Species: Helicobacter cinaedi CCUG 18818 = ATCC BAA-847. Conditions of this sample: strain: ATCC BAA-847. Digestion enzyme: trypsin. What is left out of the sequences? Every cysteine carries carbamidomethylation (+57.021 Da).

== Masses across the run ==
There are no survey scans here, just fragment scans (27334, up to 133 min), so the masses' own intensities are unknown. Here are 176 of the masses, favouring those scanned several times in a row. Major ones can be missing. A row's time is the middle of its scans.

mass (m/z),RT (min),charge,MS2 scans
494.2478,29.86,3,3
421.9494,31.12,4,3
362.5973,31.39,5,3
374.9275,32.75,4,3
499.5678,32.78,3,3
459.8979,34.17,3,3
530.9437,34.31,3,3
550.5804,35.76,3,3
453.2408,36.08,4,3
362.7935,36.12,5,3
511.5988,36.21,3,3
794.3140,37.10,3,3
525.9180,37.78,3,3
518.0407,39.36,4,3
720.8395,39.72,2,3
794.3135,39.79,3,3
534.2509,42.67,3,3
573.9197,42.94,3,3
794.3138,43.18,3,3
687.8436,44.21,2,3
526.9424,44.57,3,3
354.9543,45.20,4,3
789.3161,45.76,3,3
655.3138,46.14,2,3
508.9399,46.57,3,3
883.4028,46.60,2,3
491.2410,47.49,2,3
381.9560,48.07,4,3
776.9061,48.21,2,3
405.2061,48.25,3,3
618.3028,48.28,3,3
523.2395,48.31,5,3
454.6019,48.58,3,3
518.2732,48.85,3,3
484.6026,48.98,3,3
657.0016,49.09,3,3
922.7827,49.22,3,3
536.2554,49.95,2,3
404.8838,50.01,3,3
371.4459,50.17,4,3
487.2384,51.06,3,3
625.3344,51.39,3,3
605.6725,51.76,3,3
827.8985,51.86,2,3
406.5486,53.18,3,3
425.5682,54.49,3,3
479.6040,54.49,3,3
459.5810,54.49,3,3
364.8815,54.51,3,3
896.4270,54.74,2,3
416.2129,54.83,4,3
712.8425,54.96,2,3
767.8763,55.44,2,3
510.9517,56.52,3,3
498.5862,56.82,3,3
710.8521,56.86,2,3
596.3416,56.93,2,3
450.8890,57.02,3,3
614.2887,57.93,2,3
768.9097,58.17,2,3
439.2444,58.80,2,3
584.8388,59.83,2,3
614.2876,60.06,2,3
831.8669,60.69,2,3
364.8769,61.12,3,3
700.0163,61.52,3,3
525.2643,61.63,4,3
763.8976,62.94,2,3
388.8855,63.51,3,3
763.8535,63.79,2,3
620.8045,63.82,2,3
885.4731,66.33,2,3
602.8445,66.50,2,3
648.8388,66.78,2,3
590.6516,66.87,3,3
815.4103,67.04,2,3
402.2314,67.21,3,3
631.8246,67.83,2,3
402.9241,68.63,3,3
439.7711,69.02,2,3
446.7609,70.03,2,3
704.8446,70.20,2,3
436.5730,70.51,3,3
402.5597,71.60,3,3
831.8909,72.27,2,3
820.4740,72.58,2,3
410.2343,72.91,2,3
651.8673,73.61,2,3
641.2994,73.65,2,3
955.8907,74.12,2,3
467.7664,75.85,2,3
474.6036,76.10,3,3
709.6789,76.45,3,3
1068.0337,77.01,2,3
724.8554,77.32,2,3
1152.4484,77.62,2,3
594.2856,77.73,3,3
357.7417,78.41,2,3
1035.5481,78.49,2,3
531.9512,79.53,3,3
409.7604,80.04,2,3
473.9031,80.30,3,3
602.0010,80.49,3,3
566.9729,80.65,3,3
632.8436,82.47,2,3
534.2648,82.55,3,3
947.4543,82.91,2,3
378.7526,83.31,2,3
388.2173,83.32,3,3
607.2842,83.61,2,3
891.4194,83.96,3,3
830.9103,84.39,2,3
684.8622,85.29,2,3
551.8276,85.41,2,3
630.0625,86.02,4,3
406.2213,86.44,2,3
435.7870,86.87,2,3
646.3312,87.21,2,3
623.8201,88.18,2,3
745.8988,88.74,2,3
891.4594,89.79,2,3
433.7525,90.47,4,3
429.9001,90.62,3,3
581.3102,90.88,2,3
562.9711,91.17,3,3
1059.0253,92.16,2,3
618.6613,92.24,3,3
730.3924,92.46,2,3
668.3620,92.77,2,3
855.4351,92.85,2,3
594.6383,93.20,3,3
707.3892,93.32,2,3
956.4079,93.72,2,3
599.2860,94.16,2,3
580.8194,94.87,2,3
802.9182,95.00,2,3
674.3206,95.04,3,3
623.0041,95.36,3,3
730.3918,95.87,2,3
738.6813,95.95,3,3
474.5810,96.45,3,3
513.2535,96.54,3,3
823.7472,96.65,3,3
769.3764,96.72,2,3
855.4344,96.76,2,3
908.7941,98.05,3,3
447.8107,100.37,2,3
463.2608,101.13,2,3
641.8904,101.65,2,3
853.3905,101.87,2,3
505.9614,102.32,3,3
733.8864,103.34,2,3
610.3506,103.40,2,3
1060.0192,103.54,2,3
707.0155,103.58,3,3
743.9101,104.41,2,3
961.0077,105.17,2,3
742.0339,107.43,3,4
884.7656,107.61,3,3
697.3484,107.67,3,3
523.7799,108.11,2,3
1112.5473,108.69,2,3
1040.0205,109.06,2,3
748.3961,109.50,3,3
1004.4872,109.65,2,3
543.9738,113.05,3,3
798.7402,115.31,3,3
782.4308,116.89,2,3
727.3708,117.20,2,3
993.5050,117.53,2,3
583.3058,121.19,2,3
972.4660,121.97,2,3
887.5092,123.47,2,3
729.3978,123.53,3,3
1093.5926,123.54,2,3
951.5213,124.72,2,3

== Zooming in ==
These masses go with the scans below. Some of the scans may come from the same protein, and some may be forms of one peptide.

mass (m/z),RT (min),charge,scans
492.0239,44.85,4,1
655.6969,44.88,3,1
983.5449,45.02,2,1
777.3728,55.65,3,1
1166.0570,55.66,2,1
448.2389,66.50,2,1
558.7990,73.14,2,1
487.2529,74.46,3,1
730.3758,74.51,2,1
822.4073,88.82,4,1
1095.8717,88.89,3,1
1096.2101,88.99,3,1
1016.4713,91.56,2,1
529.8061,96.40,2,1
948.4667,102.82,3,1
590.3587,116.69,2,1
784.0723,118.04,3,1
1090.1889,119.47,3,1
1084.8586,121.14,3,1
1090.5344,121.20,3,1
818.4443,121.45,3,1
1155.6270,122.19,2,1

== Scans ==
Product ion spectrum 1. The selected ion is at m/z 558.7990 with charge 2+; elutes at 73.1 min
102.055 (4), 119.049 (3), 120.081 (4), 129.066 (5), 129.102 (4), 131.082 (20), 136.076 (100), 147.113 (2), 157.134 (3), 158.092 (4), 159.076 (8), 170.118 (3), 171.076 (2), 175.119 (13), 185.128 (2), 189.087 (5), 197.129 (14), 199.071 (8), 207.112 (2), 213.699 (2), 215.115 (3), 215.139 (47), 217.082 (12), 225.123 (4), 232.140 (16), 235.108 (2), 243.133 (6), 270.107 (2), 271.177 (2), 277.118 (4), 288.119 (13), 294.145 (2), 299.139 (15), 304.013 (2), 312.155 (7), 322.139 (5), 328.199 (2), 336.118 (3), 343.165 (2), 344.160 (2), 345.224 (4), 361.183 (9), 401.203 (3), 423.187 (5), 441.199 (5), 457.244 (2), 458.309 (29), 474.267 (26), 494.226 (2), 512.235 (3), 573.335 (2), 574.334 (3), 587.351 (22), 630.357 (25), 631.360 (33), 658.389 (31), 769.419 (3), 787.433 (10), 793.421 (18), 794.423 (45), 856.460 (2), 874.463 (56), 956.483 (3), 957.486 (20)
Leading candidate: EISEAILEGR
Confidence: firm, 99%
Source protein: Small ribosomal subunit protein uS2 (rpsB, A0AAI8QG63)
Fragment ions:
175.119  y1
232.140  y2
361.183  y3
474.267  y4
587.351  y5
658.389  y6
787.433  y7
874.463  y8
243.133  b2
158.092  y1-NH3
215.115  y2-NH3
344.160  y3-NH3
457.244  y4-NH3
769.419  y7-H2O
856.460  y8-H2O
225.123  b2-H2O
312.155  b3-H2O
441.199  b4-H2O
512.235  b5-H2O
102.055  a1
215.139  a2
270.107  int(SEA-H2O)
288.119  int(SEA)
401.203  int(ISEA)

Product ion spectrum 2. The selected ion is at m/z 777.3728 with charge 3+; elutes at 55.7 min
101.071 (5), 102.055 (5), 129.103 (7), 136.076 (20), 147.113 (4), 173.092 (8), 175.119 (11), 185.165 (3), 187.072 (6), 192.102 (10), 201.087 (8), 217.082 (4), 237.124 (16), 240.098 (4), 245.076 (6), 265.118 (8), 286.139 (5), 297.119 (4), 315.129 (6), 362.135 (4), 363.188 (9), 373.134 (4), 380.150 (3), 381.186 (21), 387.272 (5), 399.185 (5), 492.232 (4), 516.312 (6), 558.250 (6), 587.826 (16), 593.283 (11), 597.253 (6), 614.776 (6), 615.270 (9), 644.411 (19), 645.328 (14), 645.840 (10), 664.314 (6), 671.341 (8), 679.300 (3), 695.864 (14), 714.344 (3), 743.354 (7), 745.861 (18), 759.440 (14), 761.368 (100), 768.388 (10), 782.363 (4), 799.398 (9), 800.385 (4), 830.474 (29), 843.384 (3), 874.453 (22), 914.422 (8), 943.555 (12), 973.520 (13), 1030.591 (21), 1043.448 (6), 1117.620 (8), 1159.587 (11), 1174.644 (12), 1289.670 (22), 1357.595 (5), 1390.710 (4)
Leading candidate: AENKDLQDEQGEVIPATESEK
Confidence: firm, 99%
Source protein: Small ribosomal subunit protein uS2 (rpsB, A0AAI8QG63)
Fragment ions:
147.113  y1
363.188  y3
492.232  y4
593.283  y5
664.314  y6
761.368  y7
381.186  y7^2
874.453  y8
973.520  y9
1159.587  y11
201.087  b2
315.129  b3
558.250  b5
671.341  b6
799.398  b7
914.422  b8
614.776  b11^2
1357.595  b12
679.300  b12^2
129.103  y1-H2O
743.354  y7-H2O
297.119  b3-H2O
782.363  b7-NH3
173.092  a2
187.072  int(GE)
217.082  int(ES)
245.076  int(DE)
286.139  int(GEV)
373.134  int(QDE)
399.185  int(PATE)
101.071  Imm-Q
102.055  Imm-E
Apparently also in the isolation window: YTDGSSLADKELVR (2+, m/z 777.39): y1 175.119, b2 265.118, y3 387.272, y4 516.312, y5 644.411, y6 759.440, y7 830.474, y8 943.555, y9 1030.591, y10 1117.620, y11 1174.644, y12 1289.670, y13 1390.710

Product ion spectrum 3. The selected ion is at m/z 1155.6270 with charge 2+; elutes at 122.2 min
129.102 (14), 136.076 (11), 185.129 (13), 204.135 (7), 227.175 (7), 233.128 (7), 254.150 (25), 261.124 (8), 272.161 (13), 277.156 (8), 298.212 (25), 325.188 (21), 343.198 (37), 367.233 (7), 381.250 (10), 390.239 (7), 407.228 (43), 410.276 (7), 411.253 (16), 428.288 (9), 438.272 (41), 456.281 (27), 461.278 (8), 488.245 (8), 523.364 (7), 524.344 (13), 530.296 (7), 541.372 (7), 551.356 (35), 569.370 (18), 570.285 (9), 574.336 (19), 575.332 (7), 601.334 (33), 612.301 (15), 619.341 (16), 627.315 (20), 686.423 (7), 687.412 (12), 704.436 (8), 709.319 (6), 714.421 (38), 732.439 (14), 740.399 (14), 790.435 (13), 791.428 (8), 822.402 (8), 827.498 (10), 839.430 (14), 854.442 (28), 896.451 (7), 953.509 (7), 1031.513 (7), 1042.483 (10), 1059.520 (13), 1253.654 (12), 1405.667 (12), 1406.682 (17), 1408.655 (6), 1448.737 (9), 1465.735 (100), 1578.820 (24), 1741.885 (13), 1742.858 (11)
Leading candidate: GTIALLYLPDVSNVNLGYPYK
Confidence: firm, 99%
Source protein: NADH dehydrogenase subunit F (HCBAA847_0673, A0AAI8MN07)
Fragment ions:
407.228  y3
627.315  y5
740.399  y6
854.442  y7
953.509  y8
1253.654  y11
1465.735  y13
1578.820  y14
1741.885  y15
272.161  b3
343.198  b4
456.281  b5
569.370  b6
129.102  y1-H2O
254.150  b3-H2O
325.188  b4-H2O
438.272  b5-H2O
551.356  b6-H2O
714.421  b7-H2O
827.498  b8-H2O
428.288  a5
541.372  a6
185.129  int(IA)
227.175  int(LL)
233.128  int(YP-CO)
261.124  int(YP)
277.156  int(LY)
298.212  int(IAL)
390.239  int(LLY)
461.278  int(ALLY)
612.301  int(PDVSNV)
136.076  Imm-Y

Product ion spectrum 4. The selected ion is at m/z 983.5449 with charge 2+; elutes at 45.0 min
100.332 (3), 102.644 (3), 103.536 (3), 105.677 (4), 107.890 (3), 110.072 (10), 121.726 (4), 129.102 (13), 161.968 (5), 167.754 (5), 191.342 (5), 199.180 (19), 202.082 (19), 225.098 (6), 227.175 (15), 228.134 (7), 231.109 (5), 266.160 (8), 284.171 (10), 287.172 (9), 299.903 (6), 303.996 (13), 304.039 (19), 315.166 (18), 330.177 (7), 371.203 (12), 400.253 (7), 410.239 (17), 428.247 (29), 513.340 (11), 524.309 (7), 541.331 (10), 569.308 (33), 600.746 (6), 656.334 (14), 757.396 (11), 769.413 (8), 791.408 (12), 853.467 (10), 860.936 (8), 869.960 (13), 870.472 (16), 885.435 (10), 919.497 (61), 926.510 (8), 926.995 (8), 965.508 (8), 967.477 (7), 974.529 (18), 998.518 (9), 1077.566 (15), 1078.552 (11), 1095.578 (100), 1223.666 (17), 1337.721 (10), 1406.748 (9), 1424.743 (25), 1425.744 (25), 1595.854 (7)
Leading candidate: ILSNISNKPIQTSPTSHK selected as M+1
Confidence: firm, 99%
Source protein: NADH dehydrogenase subunit F (HCBAA847_0673, A0AAI8MN07)
Fragment ions:
284.171  y2
371.203  y3
569.308  y5
656.334  y6
757.396  y7
885.435  y8
998.518  y9
1095.578  y10
1223.666  y11
1337.721  y12
1424.743  y13
769.413  y14^2
869.960  y16^2
926.510  y17^2
227.175  b2
428.247  b4
541.331  b5
129.102  y1-H2O
266.160  y2-H2O
1077.566  y10-H2O
1078.552  y10-NH3
1406.748  y13-H2O
860.936  y16-H2O^2
410.239  b4-H2O
524.309  b5-NH3
853.467  b8-NH3
199.180  a2
400.253  a4
513.340  a5
974.529  parent-NH3^2
202.082  int(SN)
225.098  int(SH)
228.134  int(NI)
315.166  int(LSN)
330.177  int(SNK)
110.072  Imm-H
1425.744  y13+i

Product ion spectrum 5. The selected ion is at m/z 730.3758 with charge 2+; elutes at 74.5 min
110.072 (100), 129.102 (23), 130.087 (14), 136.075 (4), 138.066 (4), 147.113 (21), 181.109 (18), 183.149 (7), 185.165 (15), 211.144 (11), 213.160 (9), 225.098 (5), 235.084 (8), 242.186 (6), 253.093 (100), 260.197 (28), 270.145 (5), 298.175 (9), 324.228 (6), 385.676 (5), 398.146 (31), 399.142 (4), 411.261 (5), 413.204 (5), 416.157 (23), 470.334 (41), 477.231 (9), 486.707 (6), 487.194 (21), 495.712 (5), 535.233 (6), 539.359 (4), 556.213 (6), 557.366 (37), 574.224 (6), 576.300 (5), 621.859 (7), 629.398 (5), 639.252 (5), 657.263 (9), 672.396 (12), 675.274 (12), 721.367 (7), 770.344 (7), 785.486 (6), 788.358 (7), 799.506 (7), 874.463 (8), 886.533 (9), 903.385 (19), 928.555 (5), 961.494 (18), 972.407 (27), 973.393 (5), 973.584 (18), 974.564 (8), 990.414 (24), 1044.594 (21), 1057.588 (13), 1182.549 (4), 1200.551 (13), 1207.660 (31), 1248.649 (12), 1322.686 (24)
Leading candidate: HDYASTIDSPLLK
Confidence: firm, 99%
Source protein: NADH dehydrogenase subunit F (HCBAA847_0673, A0AAI8MN07)
Fragment ions:
147.113  y1
260.197  y2
470.334  y4
557.366  y5
672.396  y6
886.533  y8
1044.594  y10
1207.660  y11
1322.686  y12
253.093  b2
416.157  b3
487.194  b4
574.224  b5
675.274  b6
788.358  b7
903.385  b8
990.414  b9
495.712  b9^2
1200.551  b11
129.102  y1-H2O
130.087  y1-NH3
242.186  y2-H2O
539.359  y5-H2O
235.084  b2-H2O
398.146  b3-H2O
556.213  b5-H2O
657.263  b6-H2O
770.344  b7-H2O
385.676  b7-H2O^2
972.407  b9-H2O
486.707  b9-H2O^2
535.233  b10-H2O^2
1182.549  b11-H2O
225.098  a2
721.367  parent-H2O^2
183.149  int(PL-CO)
211.144  int(PL)
298.175  int(SPL)
324.228  int(PLL)
411.261  int(SPLL)
413.204  int(IDSP)
110.072  Imm-H
136.075  Imm-Y
Apparently also in the isolation window: VLSSISGLQVSENK (2+, m/z 730.90): b2 213.160, y4 477.231, y5 576.300, y8 874.463, y9 961.494, y12 1248.649

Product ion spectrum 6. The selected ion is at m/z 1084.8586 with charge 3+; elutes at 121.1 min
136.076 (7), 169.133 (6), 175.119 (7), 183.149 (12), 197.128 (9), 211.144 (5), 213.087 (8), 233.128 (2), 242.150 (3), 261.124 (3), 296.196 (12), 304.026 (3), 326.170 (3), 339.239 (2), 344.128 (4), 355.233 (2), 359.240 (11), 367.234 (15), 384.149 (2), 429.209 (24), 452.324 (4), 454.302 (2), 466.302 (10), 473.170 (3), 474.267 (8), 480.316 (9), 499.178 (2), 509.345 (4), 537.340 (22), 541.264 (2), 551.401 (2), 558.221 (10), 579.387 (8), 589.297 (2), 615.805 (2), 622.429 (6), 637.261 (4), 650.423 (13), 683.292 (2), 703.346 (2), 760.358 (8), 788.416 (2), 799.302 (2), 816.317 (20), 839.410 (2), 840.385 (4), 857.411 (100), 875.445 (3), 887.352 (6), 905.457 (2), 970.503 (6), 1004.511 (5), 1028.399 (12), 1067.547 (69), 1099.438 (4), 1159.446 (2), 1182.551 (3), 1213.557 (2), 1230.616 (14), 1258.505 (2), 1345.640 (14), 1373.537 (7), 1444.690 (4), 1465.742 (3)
Leading candidate: LGIPVVAPLDTNCDPDMVDYPIPGNDDAIR
Confidence: firm, 99%
Source protein: Small ribosomal subunit protein uS2 (rpsB, A0AAI8QG63)
Fragment ions:
175.119  y1
359.240  y3
474.267  y4
589.297  y5
760.358  y7
857.411  y8
429.209  y8^2
970.503  y9
1067.547  y10
1230.616  y11
615.805  y11^2
1345.640  y12
480.316  b5
579.387  b6
650.423  b7
1465.742  b14
840.385  y8-NH3
452.324  a5
622.429  a7
169.133  int(PV-CO)
183.149  int(IP-CO)
197.128  int(PV)
211.144  int(IP)
213.087  int(DP)
233.128  int(YP-CO)
261.124  int(YP)
296.196  int(PVV)
326.170  int(PLD)
344.128  int(PDM)
367.234  int(GIPV)
384.149  int(PGND)
499.178  int(PGNDD)
541.264  int(PLDTN)
558.221  int(PDMVD)
136.076  Imm-Y

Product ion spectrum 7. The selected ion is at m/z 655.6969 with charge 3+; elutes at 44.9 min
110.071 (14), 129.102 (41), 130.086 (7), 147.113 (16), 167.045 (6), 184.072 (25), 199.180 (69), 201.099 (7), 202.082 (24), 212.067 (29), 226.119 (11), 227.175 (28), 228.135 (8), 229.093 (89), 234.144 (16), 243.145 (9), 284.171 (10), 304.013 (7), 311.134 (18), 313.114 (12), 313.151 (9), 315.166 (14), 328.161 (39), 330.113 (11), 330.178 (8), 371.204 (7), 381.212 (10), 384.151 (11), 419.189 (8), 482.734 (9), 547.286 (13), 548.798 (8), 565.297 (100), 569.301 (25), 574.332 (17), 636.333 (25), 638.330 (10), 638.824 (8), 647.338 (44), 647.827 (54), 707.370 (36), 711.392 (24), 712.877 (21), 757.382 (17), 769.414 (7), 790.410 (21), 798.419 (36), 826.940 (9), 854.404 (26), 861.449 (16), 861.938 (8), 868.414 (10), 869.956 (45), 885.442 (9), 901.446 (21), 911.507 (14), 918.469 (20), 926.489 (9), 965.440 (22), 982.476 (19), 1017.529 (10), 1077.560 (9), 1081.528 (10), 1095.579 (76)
Leading candidate: ILSNISNKPIQTSPTSHK
Confidence: firm, 99%
Source protein: NADH dehydrogenase subunit F (HCBAA847_0673, A0AAI8MN07)
Fragment ions:
147.113  y1
284.171  y2
371.204  y3
569.301  y5
757.382  y7
885.442  y8
1095.579  y10
712.877  y13^2
769.414  y14^2
869.956  y16^2
227.175  b2
129.102  y1-H2O
130.086  y1-NH3
638.330  y6-H2O
868.414  y8-NH3
1077.560  y10-H2O
861.449  y16-NH3^2
199.180  a2
315.166  int(LSN)
330.178  int(SNK)
110.071  Imm-H
Apparently also in the isolation window: NNVQM(+15.99)AAPSFSK (2+, m/z 655.31): b2 229.093, y2 234.144, b3 328.161, y3 381.212, y5 565.297, y6 636.333, y7 707.370, y8 854.404, y10 1081.528

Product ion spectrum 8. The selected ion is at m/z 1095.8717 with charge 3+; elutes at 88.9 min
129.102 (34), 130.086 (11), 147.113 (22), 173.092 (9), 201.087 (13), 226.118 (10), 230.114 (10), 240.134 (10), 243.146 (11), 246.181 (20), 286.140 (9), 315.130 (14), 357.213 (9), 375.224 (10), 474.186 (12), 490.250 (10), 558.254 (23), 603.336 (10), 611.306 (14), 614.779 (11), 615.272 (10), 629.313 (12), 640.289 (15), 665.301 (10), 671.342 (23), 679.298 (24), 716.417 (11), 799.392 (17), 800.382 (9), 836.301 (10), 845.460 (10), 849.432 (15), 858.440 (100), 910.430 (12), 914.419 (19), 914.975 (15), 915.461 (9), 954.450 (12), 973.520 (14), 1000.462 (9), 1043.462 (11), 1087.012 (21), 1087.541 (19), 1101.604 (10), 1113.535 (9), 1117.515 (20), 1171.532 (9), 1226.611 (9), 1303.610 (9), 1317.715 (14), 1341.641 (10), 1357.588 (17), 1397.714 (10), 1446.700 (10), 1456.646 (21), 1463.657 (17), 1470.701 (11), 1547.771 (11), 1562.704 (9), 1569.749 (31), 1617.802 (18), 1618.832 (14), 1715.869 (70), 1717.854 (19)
Leading candidate: AENKDLQDEQGEVIPATESEKQELLDEVK selected as M+1
Confidence: firm, 99%
Source protein: Small ribosomal subunit protein uS2 (rpsB, A0AAI8QG63)
Fragment ions:
147.113  y1
246.181  y2
375.224  y3
490.250  y4
603.336  y5
716.417  y6
845.460  y7
973.520  y8
1101.604  y9
1547.771  y13
1618.832  y14
1715.869  y15
858.440  y15^2
914.975  y16^2
201.087  b2
315.130  b3
558.254  b5
671.342  b6
799.392  b7
914.419  b8
1043.462  b9
1171.532  b10
614.779  b11^2
1357.588  b12
679.298  b12^2
1456.646  b13
1569.749  b14
1341.641  b24^2
129.102  y1-H2O
130.086  y1-NH3
357.213  y3-H2O
849.432  y15-H2O^2
1446.700  b26-H2O^2
173.092  a2
243.146  int(NK)
286.140  int(GEV)

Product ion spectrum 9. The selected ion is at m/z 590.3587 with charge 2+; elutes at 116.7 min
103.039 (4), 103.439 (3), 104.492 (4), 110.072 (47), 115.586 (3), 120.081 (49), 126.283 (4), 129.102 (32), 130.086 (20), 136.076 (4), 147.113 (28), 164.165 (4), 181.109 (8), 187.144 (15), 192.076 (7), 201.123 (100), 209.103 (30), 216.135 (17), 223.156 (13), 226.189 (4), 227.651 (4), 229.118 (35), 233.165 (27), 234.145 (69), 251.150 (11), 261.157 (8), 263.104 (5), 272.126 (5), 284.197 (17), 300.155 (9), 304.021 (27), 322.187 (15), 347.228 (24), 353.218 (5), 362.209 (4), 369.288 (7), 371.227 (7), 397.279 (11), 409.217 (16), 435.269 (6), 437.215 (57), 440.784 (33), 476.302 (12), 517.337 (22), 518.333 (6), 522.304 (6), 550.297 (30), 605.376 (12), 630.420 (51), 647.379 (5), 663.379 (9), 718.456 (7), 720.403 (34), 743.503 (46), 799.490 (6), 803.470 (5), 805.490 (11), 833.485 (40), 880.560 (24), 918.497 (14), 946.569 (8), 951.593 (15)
Leading candidate: DIAHILGLLSK
Confidence: firm, 99%
Source protein: NADH dehydrogenase subunit F (HCBAA847_0673, A0AAI8MN07)
Fragment ions:
147.113  y1
234.145  y2
347.228  y3
517.337  y5
630.420  y6
743.503  y7
880.560  y8
440.784  y8^2
951.593  y9
476.302  y9^2
229.118  b2
300.155  b3
437.215  b4
550.297  b5
663.379  b6
720.403  b7
833.485  b8
946.569  b9
129.102  y1-H2O
130.086  y1-NH3
216.135  y2-H2O
201.123  a2
409.217  a4
522.304  a5
805.490  a8
181.109  int(AH-CO)
209.103  int(AH)
223.156  int(HI-CO)
251.150  int(HI)
284.197  int(ILG)
322.187  int(IAH)
371.227  int(GLLS)
397.279  int(ILGL)
435.269  int(IAHI)
110.072  Imm-H

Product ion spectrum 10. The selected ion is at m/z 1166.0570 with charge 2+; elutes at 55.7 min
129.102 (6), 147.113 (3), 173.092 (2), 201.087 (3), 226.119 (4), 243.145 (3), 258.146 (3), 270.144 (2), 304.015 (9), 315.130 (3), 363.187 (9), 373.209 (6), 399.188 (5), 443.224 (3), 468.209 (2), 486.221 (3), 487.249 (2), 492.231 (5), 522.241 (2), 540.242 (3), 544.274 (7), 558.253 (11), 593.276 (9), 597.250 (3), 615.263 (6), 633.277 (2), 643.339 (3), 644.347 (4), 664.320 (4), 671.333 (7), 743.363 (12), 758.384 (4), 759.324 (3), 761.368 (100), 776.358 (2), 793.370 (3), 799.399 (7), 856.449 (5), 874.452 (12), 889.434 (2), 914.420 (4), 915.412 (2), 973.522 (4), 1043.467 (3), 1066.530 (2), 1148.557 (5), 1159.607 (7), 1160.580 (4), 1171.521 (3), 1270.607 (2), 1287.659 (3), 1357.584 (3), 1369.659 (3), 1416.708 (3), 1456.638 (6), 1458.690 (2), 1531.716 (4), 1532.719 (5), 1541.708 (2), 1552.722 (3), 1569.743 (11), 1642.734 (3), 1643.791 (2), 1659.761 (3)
Leading candidate: AENKDLQDEQGEVIPATESEK selected as M+1
Confidence: firm, 99%
Source protein: Small ribosomal subunit protein uS2 (rpsB, A0AAI8QG63)
Fragment ions:
147.113  y1
363.187  y3
492.231  y4
593.276  y5
664.320  y6
761.368  y7
874.452  y8
973.522  y9
1287.659  y12
1531.716  y14
1659.761  y15
201.087  b2
315.130  b3
443.224  b4
558.253  b5
671.333  b6
799.399  b7
914.420  b8
1043.467  b9
1171.521  b10
1357.584  b12
1456.638  b13
1569.743  b14
129.102  y1-H2O
258.146  y2-H2O
743.363  y7-H2O
856.449  y8-H2O
1270.607  y12-NH3
1642.734  y15-NH3
540.242  b5-H2O
1552.722  b14-NH3
776.358  b14-H2O^2
173.092  a2
643.339  a6
243.145  int(NK)
270.144  int(PAT)
399.188  int(PATE)
486.221  int(LQDE)
615.263  int(PATESE)
644.347  a6+i
1532.719  y14+i

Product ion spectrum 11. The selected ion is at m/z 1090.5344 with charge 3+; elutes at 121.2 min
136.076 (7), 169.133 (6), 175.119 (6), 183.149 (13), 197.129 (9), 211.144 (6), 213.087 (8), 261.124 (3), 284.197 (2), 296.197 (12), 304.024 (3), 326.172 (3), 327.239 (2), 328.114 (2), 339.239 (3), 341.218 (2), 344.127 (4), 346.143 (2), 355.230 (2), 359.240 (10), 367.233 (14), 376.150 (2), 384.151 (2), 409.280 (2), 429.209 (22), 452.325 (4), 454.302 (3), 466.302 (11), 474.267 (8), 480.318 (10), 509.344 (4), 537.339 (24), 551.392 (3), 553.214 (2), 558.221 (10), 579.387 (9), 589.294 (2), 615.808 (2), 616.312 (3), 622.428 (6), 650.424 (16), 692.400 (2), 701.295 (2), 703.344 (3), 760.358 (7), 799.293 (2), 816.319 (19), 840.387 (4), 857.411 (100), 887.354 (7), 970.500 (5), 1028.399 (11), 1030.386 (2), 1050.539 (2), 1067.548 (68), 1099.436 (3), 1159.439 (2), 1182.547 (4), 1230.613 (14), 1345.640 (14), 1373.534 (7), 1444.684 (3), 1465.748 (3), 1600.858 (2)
Leading candidate: LGIPVVAPLDTNCDPDM(+15.99)VDYPIPGNDDAIR selected as M+1
Confidence: good, 85%
Source protein: Small ribosomal subunit protein uS2 (rpsB, A0AAI8QG63)
Fragment ions:
175.119  y1
359.240  y3
474.267  y4
589.294  y5
703.344  y6
760.358  y7
857.411  y8
429.209  y8^2
970.500  y9
1067.548  y10
1230.613  y11
615.808  y11^2
1345.640  y12
284.197  b3
480.318  b5
579.387  b6
650.424  b7
1465.748  b14
840.387  y8-NH3
452.325  a5
551.392  a6
622.428  a7
169.133  int(PV-CO)
183.149  int(IP-CO)
197.129  int(PV)
211.144  int(IP)
213.087  int(DP)
261.124  int(YP)
296.197  int(PVV)
326.172  int(PLD)
328.114  int(DPD)
367.233  int(GIPV)
376.150  int(DYP)
384.151  int(PGND)
409.280  int(IPVV)
701.295  int(PLDTNC)
136.076  Imm-Y
616.312  y11^2+i

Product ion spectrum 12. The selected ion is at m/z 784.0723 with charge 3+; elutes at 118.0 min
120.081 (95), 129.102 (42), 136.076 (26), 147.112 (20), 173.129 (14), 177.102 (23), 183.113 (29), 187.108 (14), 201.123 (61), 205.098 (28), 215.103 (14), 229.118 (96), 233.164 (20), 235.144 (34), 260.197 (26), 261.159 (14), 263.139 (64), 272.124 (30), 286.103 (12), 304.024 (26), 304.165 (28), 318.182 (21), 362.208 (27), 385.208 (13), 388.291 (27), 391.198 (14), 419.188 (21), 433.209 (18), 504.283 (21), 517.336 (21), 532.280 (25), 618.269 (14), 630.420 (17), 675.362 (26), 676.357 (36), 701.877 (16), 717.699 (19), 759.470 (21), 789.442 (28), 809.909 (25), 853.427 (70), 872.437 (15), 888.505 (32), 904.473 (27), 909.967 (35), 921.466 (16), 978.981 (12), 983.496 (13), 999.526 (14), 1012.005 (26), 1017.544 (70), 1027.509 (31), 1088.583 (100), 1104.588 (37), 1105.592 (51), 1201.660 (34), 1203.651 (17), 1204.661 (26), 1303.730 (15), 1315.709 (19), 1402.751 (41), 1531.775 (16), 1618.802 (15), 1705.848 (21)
Leading candidate: LDVGFLSSESNLAEEELEKLK
Confidence: firm, 99%
Source protein: NADH dehydrogenase subunit F (HCBAA847_0673, A0AAI8MN07)
Fragment ions:
147.112  y1
260.197  y2
388.291  y3
517.336  y4
630.420  y5
759.470  y6
888.505  y7
1017.544  y8
1088.583  y9
1201.660  y10
1315.709  y11
1402.751  y12
701.877  y12^2
1531.775  y13
1618.802  y14
809.909  y14^2
1705.848  y15
853.427  y15^2
909.967  y16^2
983.496  y17^2
1012.005  y18^2
229.118  b2
385.208  b4
532.280  b5
129.102  y1-H2O
999.526  y8-H2O
201.123  a2
504.283  a5
177.102  int(GF-CO)
187.108  int(DV-CO)
205.098  int(GF)
215.103  int(DV)
233.164  int(FL-CO)
261.159  int(FL)
272.124  int(DVG)
304.165  int(VGF)
318.182  int(GFL)
120.081  Imm-F

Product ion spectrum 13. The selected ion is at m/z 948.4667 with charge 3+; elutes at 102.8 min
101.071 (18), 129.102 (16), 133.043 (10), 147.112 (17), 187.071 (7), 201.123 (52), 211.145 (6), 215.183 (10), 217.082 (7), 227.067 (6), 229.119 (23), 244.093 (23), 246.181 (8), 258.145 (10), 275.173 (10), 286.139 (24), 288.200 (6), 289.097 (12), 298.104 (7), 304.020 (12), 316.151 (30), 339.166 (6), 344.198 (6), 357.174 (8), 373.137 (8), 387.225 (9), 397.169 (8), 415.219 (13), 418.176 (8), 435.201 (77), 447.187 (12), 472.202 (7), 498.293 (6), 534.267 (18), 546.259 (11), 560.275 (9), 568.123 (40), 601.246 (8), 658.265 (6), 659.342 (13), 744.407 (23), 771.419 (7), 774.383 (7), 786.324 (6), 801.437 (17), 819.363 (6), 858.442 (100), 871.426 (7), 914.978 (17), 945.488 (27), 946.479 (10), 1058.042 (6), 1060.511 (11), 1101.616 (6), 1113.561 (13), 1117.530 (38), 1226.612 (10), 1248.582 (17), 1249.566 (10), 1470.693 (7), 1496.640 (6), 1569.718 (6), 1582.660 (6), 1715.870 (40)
Leading candidate: DLQDEQGEVIPATESEKQELLDEVK selected as M+1
Confidence: firm, 99%
Source protein: Small ribosomal subunit protein uS2 (rpsB, A0AAI8QG63)
Fragment ions:
147.112  y1
246.181  y2
1101.616  y9
659.342  y11^2
774.383  y13^2
1715.870  y15
858.442  y15^2
914.978  y16^2
229.119  b2
357.174  b3
472.202  b4
601.246  b5
786.324  b7
129.102  y1-H2O
339.166  b3-H2O
201.123  a2
286.139  int(GEV)
373.137  int(QDE)
101.071  Imm-Q

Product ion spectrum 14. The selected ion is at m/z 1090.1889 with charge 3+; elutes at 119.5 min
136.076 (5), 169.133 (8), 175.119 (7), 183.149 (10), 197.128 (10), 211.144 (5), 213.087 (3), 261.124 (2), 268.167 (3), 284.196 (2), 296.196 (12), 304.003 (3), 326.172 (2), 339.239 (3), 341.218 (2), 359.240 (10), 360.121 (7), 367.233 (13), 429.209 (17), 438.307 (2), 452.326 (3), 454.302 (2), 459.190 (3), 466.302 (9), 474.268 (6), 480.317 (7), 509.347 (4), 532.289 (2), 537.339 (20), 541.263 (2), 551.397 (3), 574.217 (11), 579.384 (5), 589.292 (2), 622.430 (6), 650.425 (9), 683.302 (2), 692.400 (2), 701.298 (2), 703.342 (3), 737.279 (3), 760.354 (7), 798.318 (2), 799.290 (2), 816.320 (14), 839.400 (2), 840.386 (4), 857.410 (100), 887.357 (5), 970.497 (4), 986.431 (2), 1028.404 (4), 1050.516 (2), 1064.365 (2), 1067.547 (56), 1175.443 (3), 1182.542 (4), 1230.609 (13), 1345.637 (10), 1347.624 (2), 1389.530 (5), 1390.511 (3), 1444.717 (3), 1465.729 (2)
Relative to scan 6, the neutral mass is about 15.99 Da heavier. The peaks in common include scan 6's y5, y7, y8, y8^2, y9, y10, y11 and y12.
Leading candidate: LGIPVVAPLDTNCDPDM(+15.99)VDYPIPGNDDAIR
Confidence: firm, 98%
Source protein: Small ribosomal subunit protein uS2 (rpsB, A0AAI8QG63)
Fragment ions:
175.119  y1
359.240  y3
474.268  y4
589.292  y5
703.342  y6
760.354  y7
857.410  y8
429.209  y8^2
970.497  y9
1067.547  y10
1230.609  y11
1345.637  y12
1444.717  y13
284.196  b3
480.317  b5
579.384  b6
650.425  b7
1465.729  b14
839.400  y8-H2O
840.386  y8-NH3
1050.516  y10-NH3
452.326  a5
622.430  a7
169.133  int(PV-CO)
183.149  int(IP-CO)
197.128  int(PV)
211.144  int(IP)
213.087  int(DP)
261.124  int(YP)
268.167  int(GIP)
296.196  int(PVV)
326.172  int(PLD)
360.121  int(PDM(+15.99))
367.233  int(GIPV)
459.190  int(PDM(+15.99)V)
541.263  int(PLDTN)
574.217  int(PDM(+15.99)VD)
737.279  int(PDM(+15.99)VDY)
136.076  Imm-Y

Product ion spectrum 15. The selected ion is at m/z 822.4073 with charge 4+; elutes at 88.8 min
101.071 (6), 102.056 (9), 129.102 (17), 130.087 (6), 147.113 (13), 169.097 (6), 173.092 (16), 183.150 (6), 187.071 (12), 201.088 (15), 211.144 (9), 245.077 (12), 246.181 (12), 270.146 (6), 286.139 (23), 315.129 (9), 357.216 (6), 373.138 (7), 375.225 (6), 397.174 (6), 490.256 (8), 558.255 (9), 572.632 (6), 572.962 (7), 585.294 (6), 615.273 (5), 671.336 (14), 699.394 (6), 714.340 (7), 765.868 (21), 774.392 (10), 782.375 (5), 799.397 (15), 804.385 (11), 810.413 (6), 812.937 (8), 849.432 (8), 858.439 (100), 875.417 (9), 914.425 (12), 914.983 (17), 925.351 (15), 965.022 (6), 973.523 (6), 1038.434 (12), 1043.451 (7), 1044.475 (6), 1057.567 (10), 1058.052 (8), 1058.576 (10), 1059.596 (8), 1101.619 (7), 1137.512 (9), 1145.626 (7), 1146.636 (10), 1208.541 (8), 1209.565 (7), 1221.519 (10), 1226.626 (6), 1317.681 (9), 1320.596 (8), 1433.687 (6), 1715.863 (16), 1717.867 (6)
Leading candidate: AENKDLQDEQGEVIPATESEKQELLDEVK selected as M+2
Confidence: firm, 98%
Source protein: Small ribosomal subunit protein uS2 (rpsB, A0AAI8QG63)
Fragment ions:
147.113  y1
246.181  y2
375.225  y3
490.256  y4
973.523  y8
1101.619  y9
1317.681  y11
774.392  y13^2
1715.863  y15
858.439  y15^2
572.632  y15^3
914.983  y16^2
201.088  b2
315.129  b3
558.255  b5
671.336  b6
799.397  b7
914.425  b8
1043.451  b9
129.102  y1-H2O
130.087  y1-NH3
357.216  y3-H2O
699.394  y6-NH3
849.432  y15-H2O^2
782.375  b7-NH3
173.092  a2
169.097  int(PA)
183.150  int(IP-CO)
187.071  int(GE)
211.144  int(IP)
245.077  int(DE)
270.146  int(PAT)
286.139  int(GEV)
373.138  int(QDE)
101.071  Imm-Q
102.056  Imm-E
572.962  y15^3+i

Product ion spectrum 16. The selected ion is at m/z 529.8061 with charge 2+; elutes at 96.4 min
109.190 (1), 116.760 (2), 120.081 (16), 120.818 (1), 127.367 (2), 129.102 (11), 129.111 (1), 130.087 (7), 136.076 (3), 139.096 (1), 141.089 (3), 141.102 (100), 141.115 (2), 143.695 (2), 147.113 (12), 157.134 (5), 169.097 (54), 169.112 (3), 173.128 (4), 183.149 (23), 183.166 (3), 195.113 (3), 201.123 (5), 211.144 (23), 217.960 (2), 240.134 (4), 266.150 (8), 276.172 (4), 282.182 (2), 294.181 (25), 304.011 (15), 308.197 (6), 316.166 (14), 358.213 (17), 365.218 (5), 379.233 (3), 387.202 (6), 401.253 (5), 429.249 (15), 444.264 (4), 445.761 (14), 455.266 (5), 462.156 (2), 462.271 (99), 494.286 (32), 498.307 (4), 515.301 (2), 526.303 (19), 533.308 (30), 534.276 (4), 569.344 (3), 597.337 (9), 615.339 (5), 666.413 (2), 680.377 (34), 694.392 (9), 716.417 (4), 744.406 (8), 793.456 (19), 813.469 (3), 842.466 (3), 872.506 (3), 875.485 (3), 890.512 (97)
Leading candidate: APPLFAPAFK
Confidence: firm, 99%
Source protein: NADH dehydrogenase subunit F (HCBAA847_0673, A0AAI8MN07)
Fragment ions:
147.113  y1
294.181  y2
365.218  y3
462.271  y4
533.308  y5
680.377  y6
793.456  y7
890.512  y8
445.761  y8^2
494.286  y9^2
169.097  b2
266.150  b3
379.233  b4
526.303  b5
597.337  b6
694.392  b7
129.102  y1-H2O
130.087  y1-NH3
276.172  y2-H2O
141.102  a2
498.307  a5
569.344  a6
183.149  int(PL-CO)
195.113  int(PP)
211.144  int(PL)
240.134  int(APA)
308.197  int(PPL)
316.166  int(FAP)
358.213  int(PLF)
387.202  int(FAPA)
429.249  int(PLFA)
455.266  int(PPLF)
120.081  Imm-F

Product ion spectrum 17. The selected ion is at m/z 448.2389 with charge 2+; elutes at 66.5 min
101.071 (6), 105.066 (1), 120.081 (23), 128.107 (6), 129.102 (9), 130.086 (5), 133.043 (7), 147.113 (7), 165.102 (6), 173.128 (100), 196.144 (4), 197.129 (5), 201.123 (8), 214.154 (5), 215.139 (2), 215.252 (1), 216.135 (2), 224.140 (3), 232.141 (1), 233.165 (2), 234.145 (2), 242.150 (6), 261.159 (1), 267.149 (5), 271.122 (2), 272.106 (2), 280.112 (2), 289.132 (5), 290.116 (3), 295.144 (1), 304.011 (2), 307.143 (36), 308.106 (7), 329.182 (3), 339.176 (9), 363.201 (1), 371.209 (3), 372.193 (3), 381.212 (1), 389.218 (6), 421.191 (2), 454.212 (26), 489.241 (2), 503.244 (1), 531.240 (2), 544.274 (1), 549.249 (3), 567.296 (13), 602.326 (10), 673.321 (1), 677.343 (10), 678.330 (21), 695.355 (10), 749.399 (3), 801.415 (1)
Leading candidate: SIQLFCK
Confidence: firm, 99%
Source protein: Small ribosomal subunit protein uS2 (rpsB, A0AAI8QG63)
Fragment ions:
147.113  y1
307.143  y2
454.212  y3
567.296  y4
695.355  y5
201.123  b2
329.182  b3
129.102  y1-H2O
130.086  y1-NH3
289.132  y2-H2O
290.116  y2-NH3
678.330  y5-NH3
173.128  a2
214.154  int(IQ-CO)
233.165  int(LF-CO)
242.150  int(IQ)
261.159  int(LF)
280.112  int(FC-CO)
308.106  int(FC)
389.218  int(QLF)
421.191  int(LFC)
549.249  int(QLFC)
101.071  Imm-Q
120.081  Imm-F
133.043  Imm-C(cam)

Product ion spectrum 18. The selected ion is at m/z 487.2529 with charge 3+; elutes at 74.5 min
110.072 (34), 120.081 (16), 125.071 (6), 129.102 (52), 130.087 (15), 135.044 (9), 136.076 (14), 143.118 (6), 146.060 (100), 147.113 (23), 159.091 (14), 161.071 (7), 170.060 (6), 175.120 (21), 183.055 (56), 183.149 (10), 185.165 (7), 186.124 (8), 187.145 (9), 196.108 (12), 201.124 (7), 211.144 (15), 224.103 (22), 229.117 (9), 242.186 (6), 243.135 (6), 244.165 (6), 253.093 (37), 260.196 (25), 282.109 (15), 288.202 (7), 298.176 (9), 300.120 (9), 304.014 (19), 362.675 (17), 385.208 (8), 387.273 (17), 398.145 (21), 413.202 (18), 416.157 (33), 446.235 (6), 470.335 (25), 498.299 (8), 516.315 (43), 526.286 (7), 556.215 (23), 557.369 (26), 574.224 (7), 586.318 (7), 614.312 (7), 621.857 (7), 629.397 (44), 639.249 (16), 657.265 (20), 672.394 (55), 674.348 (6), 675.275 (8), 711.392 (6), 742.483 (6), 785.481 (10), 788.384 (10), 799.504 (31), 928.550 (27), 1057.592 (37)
Same neutral mass as scan 5, at another charge and at about the same time. The peaks in common include that scan's b3, b5, b6, y1, y2, y4, y5 and y6.
Leading candidate: HDYASTIDSPLLK
Confidence: firm, 99%
Source protein: NADH dehydrogenase subunit F (HCBAA847_0673, A0AAI8MN07)
Fragment ions:
147.113  y1
260.196  y2
187.145  y3^2
470.335  y4
557.369  y5
672.394  y6
785.481  y7
253.093  b2
416.157  b3
574.224  b5
675.275  b6
129.102  y1-H2O
130.087  y1-NH3
242.186  y2-H2O
398.145  b3-H2O
556.215  b5-H2O
657.265  b6-H2O
282.109  int(DSP-H2O)
298.176  int(SPL)
300.120  int(DSP)
413.202  int(IDSP)
110.072  Imm-H
136.076  Imm-Y

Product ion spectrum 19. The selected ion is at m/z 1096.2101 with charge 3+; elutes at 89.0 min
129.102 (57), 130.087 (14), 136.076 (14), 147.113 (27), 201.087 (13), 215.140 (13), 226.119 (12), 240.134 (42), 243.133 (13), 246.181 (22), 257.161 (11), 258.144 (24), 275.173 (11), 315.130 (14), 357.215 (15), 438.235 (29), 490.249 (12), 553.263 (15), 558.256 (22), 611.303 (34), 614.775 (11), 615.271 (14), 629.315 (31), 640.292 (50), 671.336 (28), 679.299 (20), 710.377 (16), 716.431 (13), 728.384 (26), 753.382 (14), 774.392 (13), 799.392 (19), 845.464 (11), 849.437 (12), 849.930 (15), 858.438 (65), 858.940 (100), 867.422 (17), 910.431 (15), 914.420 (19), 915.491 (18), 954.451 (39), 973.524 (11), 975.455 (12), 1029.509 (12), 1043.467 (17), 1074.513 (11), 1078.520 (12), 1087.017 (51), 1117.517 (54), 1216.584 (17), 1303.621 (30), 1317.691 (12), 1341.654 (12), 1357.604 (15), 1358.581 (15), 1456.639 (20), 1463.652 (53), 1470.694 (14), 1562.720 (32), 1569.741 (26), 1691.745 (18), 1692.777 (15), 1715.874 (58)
Leading candidate: AENKDLQDEQGEVIPATESEKQELLDEVK selected as M+2
Confidence: firm, 99%
Source protein: Small ribosomal subunit protein uS2 (rpsB, A0AAI8QG63)
Fragment ions:
147.113  y1
246.181  y2
490.249  y4
845.464  y7
973.524  y8
1317.691  y11
774.392  y13^2
1715.874  y15
858.438  y15^2
201.087  b2
315.130  b3
558.256  b5
671.336  b6
799.392  b7
914.420  b8
1043.467  b9
614.775  b11^2
1357.604  b12
679.299  b12^2
1456.639  b13
1569.741  b14
1341.654  b24^2
129.102  y1-H2O
130.087  y1-NH3
357.215  y3-H2O
849.437  y15-H2O^2
849.930  y15-NH3^2
975.455  b18-H2O^2
858.940  y15^2+i

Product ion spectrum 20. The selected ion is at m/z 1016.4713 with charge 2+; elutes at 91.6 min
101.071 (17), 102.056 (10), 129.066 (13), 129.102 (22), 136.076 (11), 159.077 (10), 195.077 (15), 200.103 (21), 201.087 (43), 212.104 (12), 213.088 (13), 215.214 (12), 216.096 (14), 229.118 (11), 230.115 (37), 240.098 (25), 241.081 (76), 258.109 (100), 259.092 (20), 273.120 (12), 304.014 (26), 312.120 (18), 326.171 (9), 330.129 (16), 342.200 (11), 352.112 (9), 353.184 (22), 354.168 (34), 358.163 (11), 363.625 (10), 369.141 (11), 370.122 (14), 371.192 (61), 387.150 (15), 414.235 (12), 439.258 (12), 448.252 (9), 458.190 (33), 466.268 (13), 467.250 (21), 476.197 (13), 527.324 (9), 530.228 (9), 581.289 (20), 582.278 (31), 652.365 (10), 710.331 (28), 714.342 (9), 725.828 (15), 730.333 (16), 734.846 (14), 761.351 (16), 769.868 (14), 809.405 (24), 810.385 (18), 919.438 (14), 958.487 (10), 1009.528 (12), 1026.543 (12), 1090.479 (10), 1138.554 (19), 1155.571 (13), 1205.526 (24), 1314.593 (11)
Leading candidate: QELLDEVKAEENSAQEEA
Confidence: good, 90%
Source protein: Small ribosomal subunit protein uS2 (rpsB, A0AAI8QG63)
Fragment ions:
476.197  y4
1205.526  y11
258.109  b2
371.192  b3
1026.543  b9
201.087  y2-H2O
330.129  y3-H2O
458.190  y4-H2O
240.098  b2-H2O
241.081  b2-NH3
353.184  b3-H2O
354.168  b3-NH3
466.268  b4-H2O
467.250  b4-NH3
581.289  b5-H2O
582.278  b5-NH3
710.331  b6-H2O
809.405  b7-H2O
810.385  b7-NH3
1138.554  b10-NH3
734.846  b13-NH3^2
769.868  b14-H2O^2
101.071  a1
230.115  a2
159.077  int(SA)
200.103  int(AQ)
229.118  int(LD)
259.092  int(EE)
273.120  int(NSA)
342.200  int(LLD)
369.141  int(QEE-H2O)
387.150  int(QEE)
102.056  Imm-E

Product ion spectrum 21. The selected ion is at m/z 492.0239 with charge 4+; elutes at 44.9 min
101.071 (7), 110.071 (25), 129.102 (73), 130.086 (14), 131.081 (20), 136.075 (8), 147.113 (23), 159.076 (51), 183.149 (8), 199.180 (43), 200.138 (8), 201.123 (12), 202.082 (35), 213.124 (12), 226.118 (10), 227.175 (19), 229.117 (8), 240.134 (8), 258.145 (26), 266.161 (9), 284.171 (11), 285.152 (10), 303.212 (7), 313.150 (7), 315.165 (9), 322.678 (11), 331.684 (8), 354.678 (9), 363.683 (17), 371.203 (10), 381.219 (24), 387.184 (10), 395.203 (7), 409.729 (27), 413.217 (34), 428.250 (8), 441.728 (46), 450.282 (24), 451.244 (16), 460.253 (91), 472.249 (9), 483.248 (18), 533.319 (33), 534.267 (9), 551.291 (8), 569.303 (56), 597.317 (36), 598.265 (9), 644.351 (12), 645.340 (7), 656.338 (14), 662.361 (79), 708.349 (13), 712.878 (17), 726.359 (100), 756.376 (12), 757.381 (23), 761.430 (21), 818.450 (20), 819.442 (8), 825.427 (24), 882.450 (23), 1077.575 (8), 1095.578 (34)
The same neutral mass as scan 7, in a different charge state and at about the same time. The peaks in common include scan 7's b2, y1, y2, y3, y5, y7, y10 and y13^2.
Leading candidate: ILSNISNKPIQTSPTSHK
Confidence: firm, 99%
Source protein: NADH dehydrogenase subunit F (HCBAA847_0673, A0AAI8MN07)
Fragment ions:
147.113  y1
284.171  y2
371.203  y3
472.249  y4
569.303  y5
285.152  y5^2
656.338  y6
757.381  y7
1095.578  y10
712.878  y13^2
551.291  y15^3
227.175  b2
428.250  b4
129.102  y1-H2O
130.086  y1-NH3
266.161  y2-H2O
1077.575  y10-H2O
199.180  a2
315.165  int(LSN)
387.184  int(TSPT)
101.071  Imm-Q
110.071  Imm-H

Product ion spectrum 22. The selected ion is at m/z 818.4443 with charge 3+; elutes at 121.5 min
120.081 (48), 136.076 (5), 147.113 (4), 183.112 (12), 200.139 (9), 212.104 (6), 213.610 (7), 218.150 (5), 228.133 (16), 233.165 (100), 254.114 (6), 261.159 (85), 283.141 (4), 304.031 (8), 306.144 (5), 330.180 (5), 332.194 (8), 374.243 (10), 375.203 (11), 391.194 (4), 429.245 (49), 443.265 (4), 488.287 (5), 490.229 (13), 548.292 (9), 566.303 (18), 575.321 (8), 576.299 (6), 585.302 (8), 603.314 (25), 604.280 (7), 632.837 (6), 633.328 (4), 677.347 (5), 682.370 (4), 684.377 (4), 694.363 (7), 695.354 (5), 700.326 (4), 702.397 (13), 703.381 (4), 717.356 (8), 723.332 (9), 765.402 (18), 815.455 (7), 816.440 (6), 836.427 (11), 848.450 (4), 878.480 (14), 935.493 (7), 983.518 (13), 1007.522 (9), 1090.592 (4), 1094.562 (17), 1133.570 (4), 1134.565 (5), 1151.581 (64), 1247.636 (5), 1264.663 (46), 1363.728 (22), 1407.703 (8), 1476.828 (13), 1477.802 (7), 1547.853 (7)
Leading candidate: IFLNPSSFALVLGSELAQHPNAK
Confidence: firm, 99%
Source protein: NADH dehydrogenase subunit F (HCBAA847_0673, A0AAI8MN07)
Fragment ions:
147.113  y1
218.150  y2
332.194  y3
429.245  y4
566.303  y5
694.363  y6
765.402  y7
878.480  y8
1007.522  y9
1094.562  y10
1151.581  y11
576.299  y11^2
1264.663  y12
632.837  y12^2
1363.728  y13
682.370  y13^2
1476.828  y14
1547.853  y15
983.518  y19^2
261.159  b2
374.243  b3
488.287  b4
1090.592  b10
200.139  y2-H2O
1133.570  y11-H2O
1134.565  y11-NH3
1247.636  y12-NH3
233.165  a2
212.104  int(NP)
228.133  int(LN)
283.141  int(PNA)
306.144  int(SFA)
375.203  int(FLN)
490.229  int(PSSFA)
603.314  int(PSSFAL)
120.081  Imm-F

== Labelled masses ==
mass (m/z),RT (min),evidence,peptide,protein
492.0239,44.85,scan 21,ILSNISNKPIQTSPTSHK,NADH dehydrogenase subunit F (A0AAI8MN07)
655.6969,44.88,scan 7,ILSNISNKPIQTSPTSHK,NADH dehydrogenase subunit F (A0AAI8MN07)
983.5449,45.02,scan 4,ILSNISNKPIQTSPTSHK selected as M+1,NADH dehydrogenase subunit F (A0AAI8MN07)
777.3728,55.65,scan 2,AENKDLQDEQGEVIPATESEK,rpsB
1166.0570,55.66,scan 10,AENKDLQDEQGEVIPATESEK selected as M+1,rpsB
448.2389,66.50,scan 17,SIQLFCK,rpsB
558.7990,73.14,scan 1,EISEAILEGR,rpsB
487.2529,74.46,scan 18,HDYASTIDSPLLK,NADH dehydrogenase subunit F (A0AAI8MN07)
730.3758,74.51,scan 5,HDYASTIDSPLLK,NADH dehydrogenase subunit F (A0AAI8MN07)
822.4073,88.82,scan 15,AENKDLQDEQGEVIPATESEKQELLDEVK selected as M+2,rpsB
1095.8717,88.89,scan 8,AENKDLQDEQGEVIPATESEKQELLDEVK selected as M+1,rpsB
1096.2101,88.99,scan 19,AENKDLQDEQGEVIPATESEKQELLDEVK selected as M+2,rpsB
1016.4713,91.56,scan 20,QELLDEVKAEENSAQEEA,rpsB
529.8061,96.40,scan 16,APPLFAPAFK,NADH dehydrogenase subunit F (A0AAI8MN07)
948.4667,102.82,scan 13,DLQDEQGEVIPATESEKQELLDEVK selected as M+1,rpsB
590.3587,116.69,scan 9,DIAHILGLLSK,NADH dehydrogenase subunit F (A0AAI8MN07)
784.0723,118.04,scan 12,LDVGFLSSESNLAEEELEKLK,NADH dehydrogenase subunit F (A0AAI8MN07)
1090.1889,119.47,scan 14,LGIPVVAPLDTNCDPDM(+15.99)VDYPIPGNDDAIR,rpsB
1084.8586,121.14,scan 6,LGIPVVAPLDTNCDPDMVDYPIPGNDDAIR,rpsB
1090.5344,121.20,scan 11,LGIPVVAPLDTNCDPDM(+15.99)VDYPIPGNDDAIR selected as M+1,rpsB
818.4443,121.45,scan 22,IFLNPSSFALVLGSELAQHPNAK,NADH dehydrogenase subunit F (A0AAI8MN07)
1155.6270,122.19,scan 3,GTIALLYLPDVSNVNLGYPYK,NADH dehydrogenase subunit F (A0AAI8MN07)

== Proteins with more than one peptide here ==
- Scans 1, 2, 6, 8, 10, 11, 13, 14, 15, 17, 19 and 20: 7 peptides of Small ribosomal subunit protein uS2 (rpsB, A0AAI8QG63). These scans cover residues 177-262 of its 262 residues.
- Scans 3, 4, 5, 7, 9, 12, 16, 18, 21 and 22: 7 peptides of NADH dehydrogenase subunit F (HCBAA847_0673, A0AAI8MN07). These scans cover residues 7-24, 103-157, 202-224 and 252-272 of its 278 residues.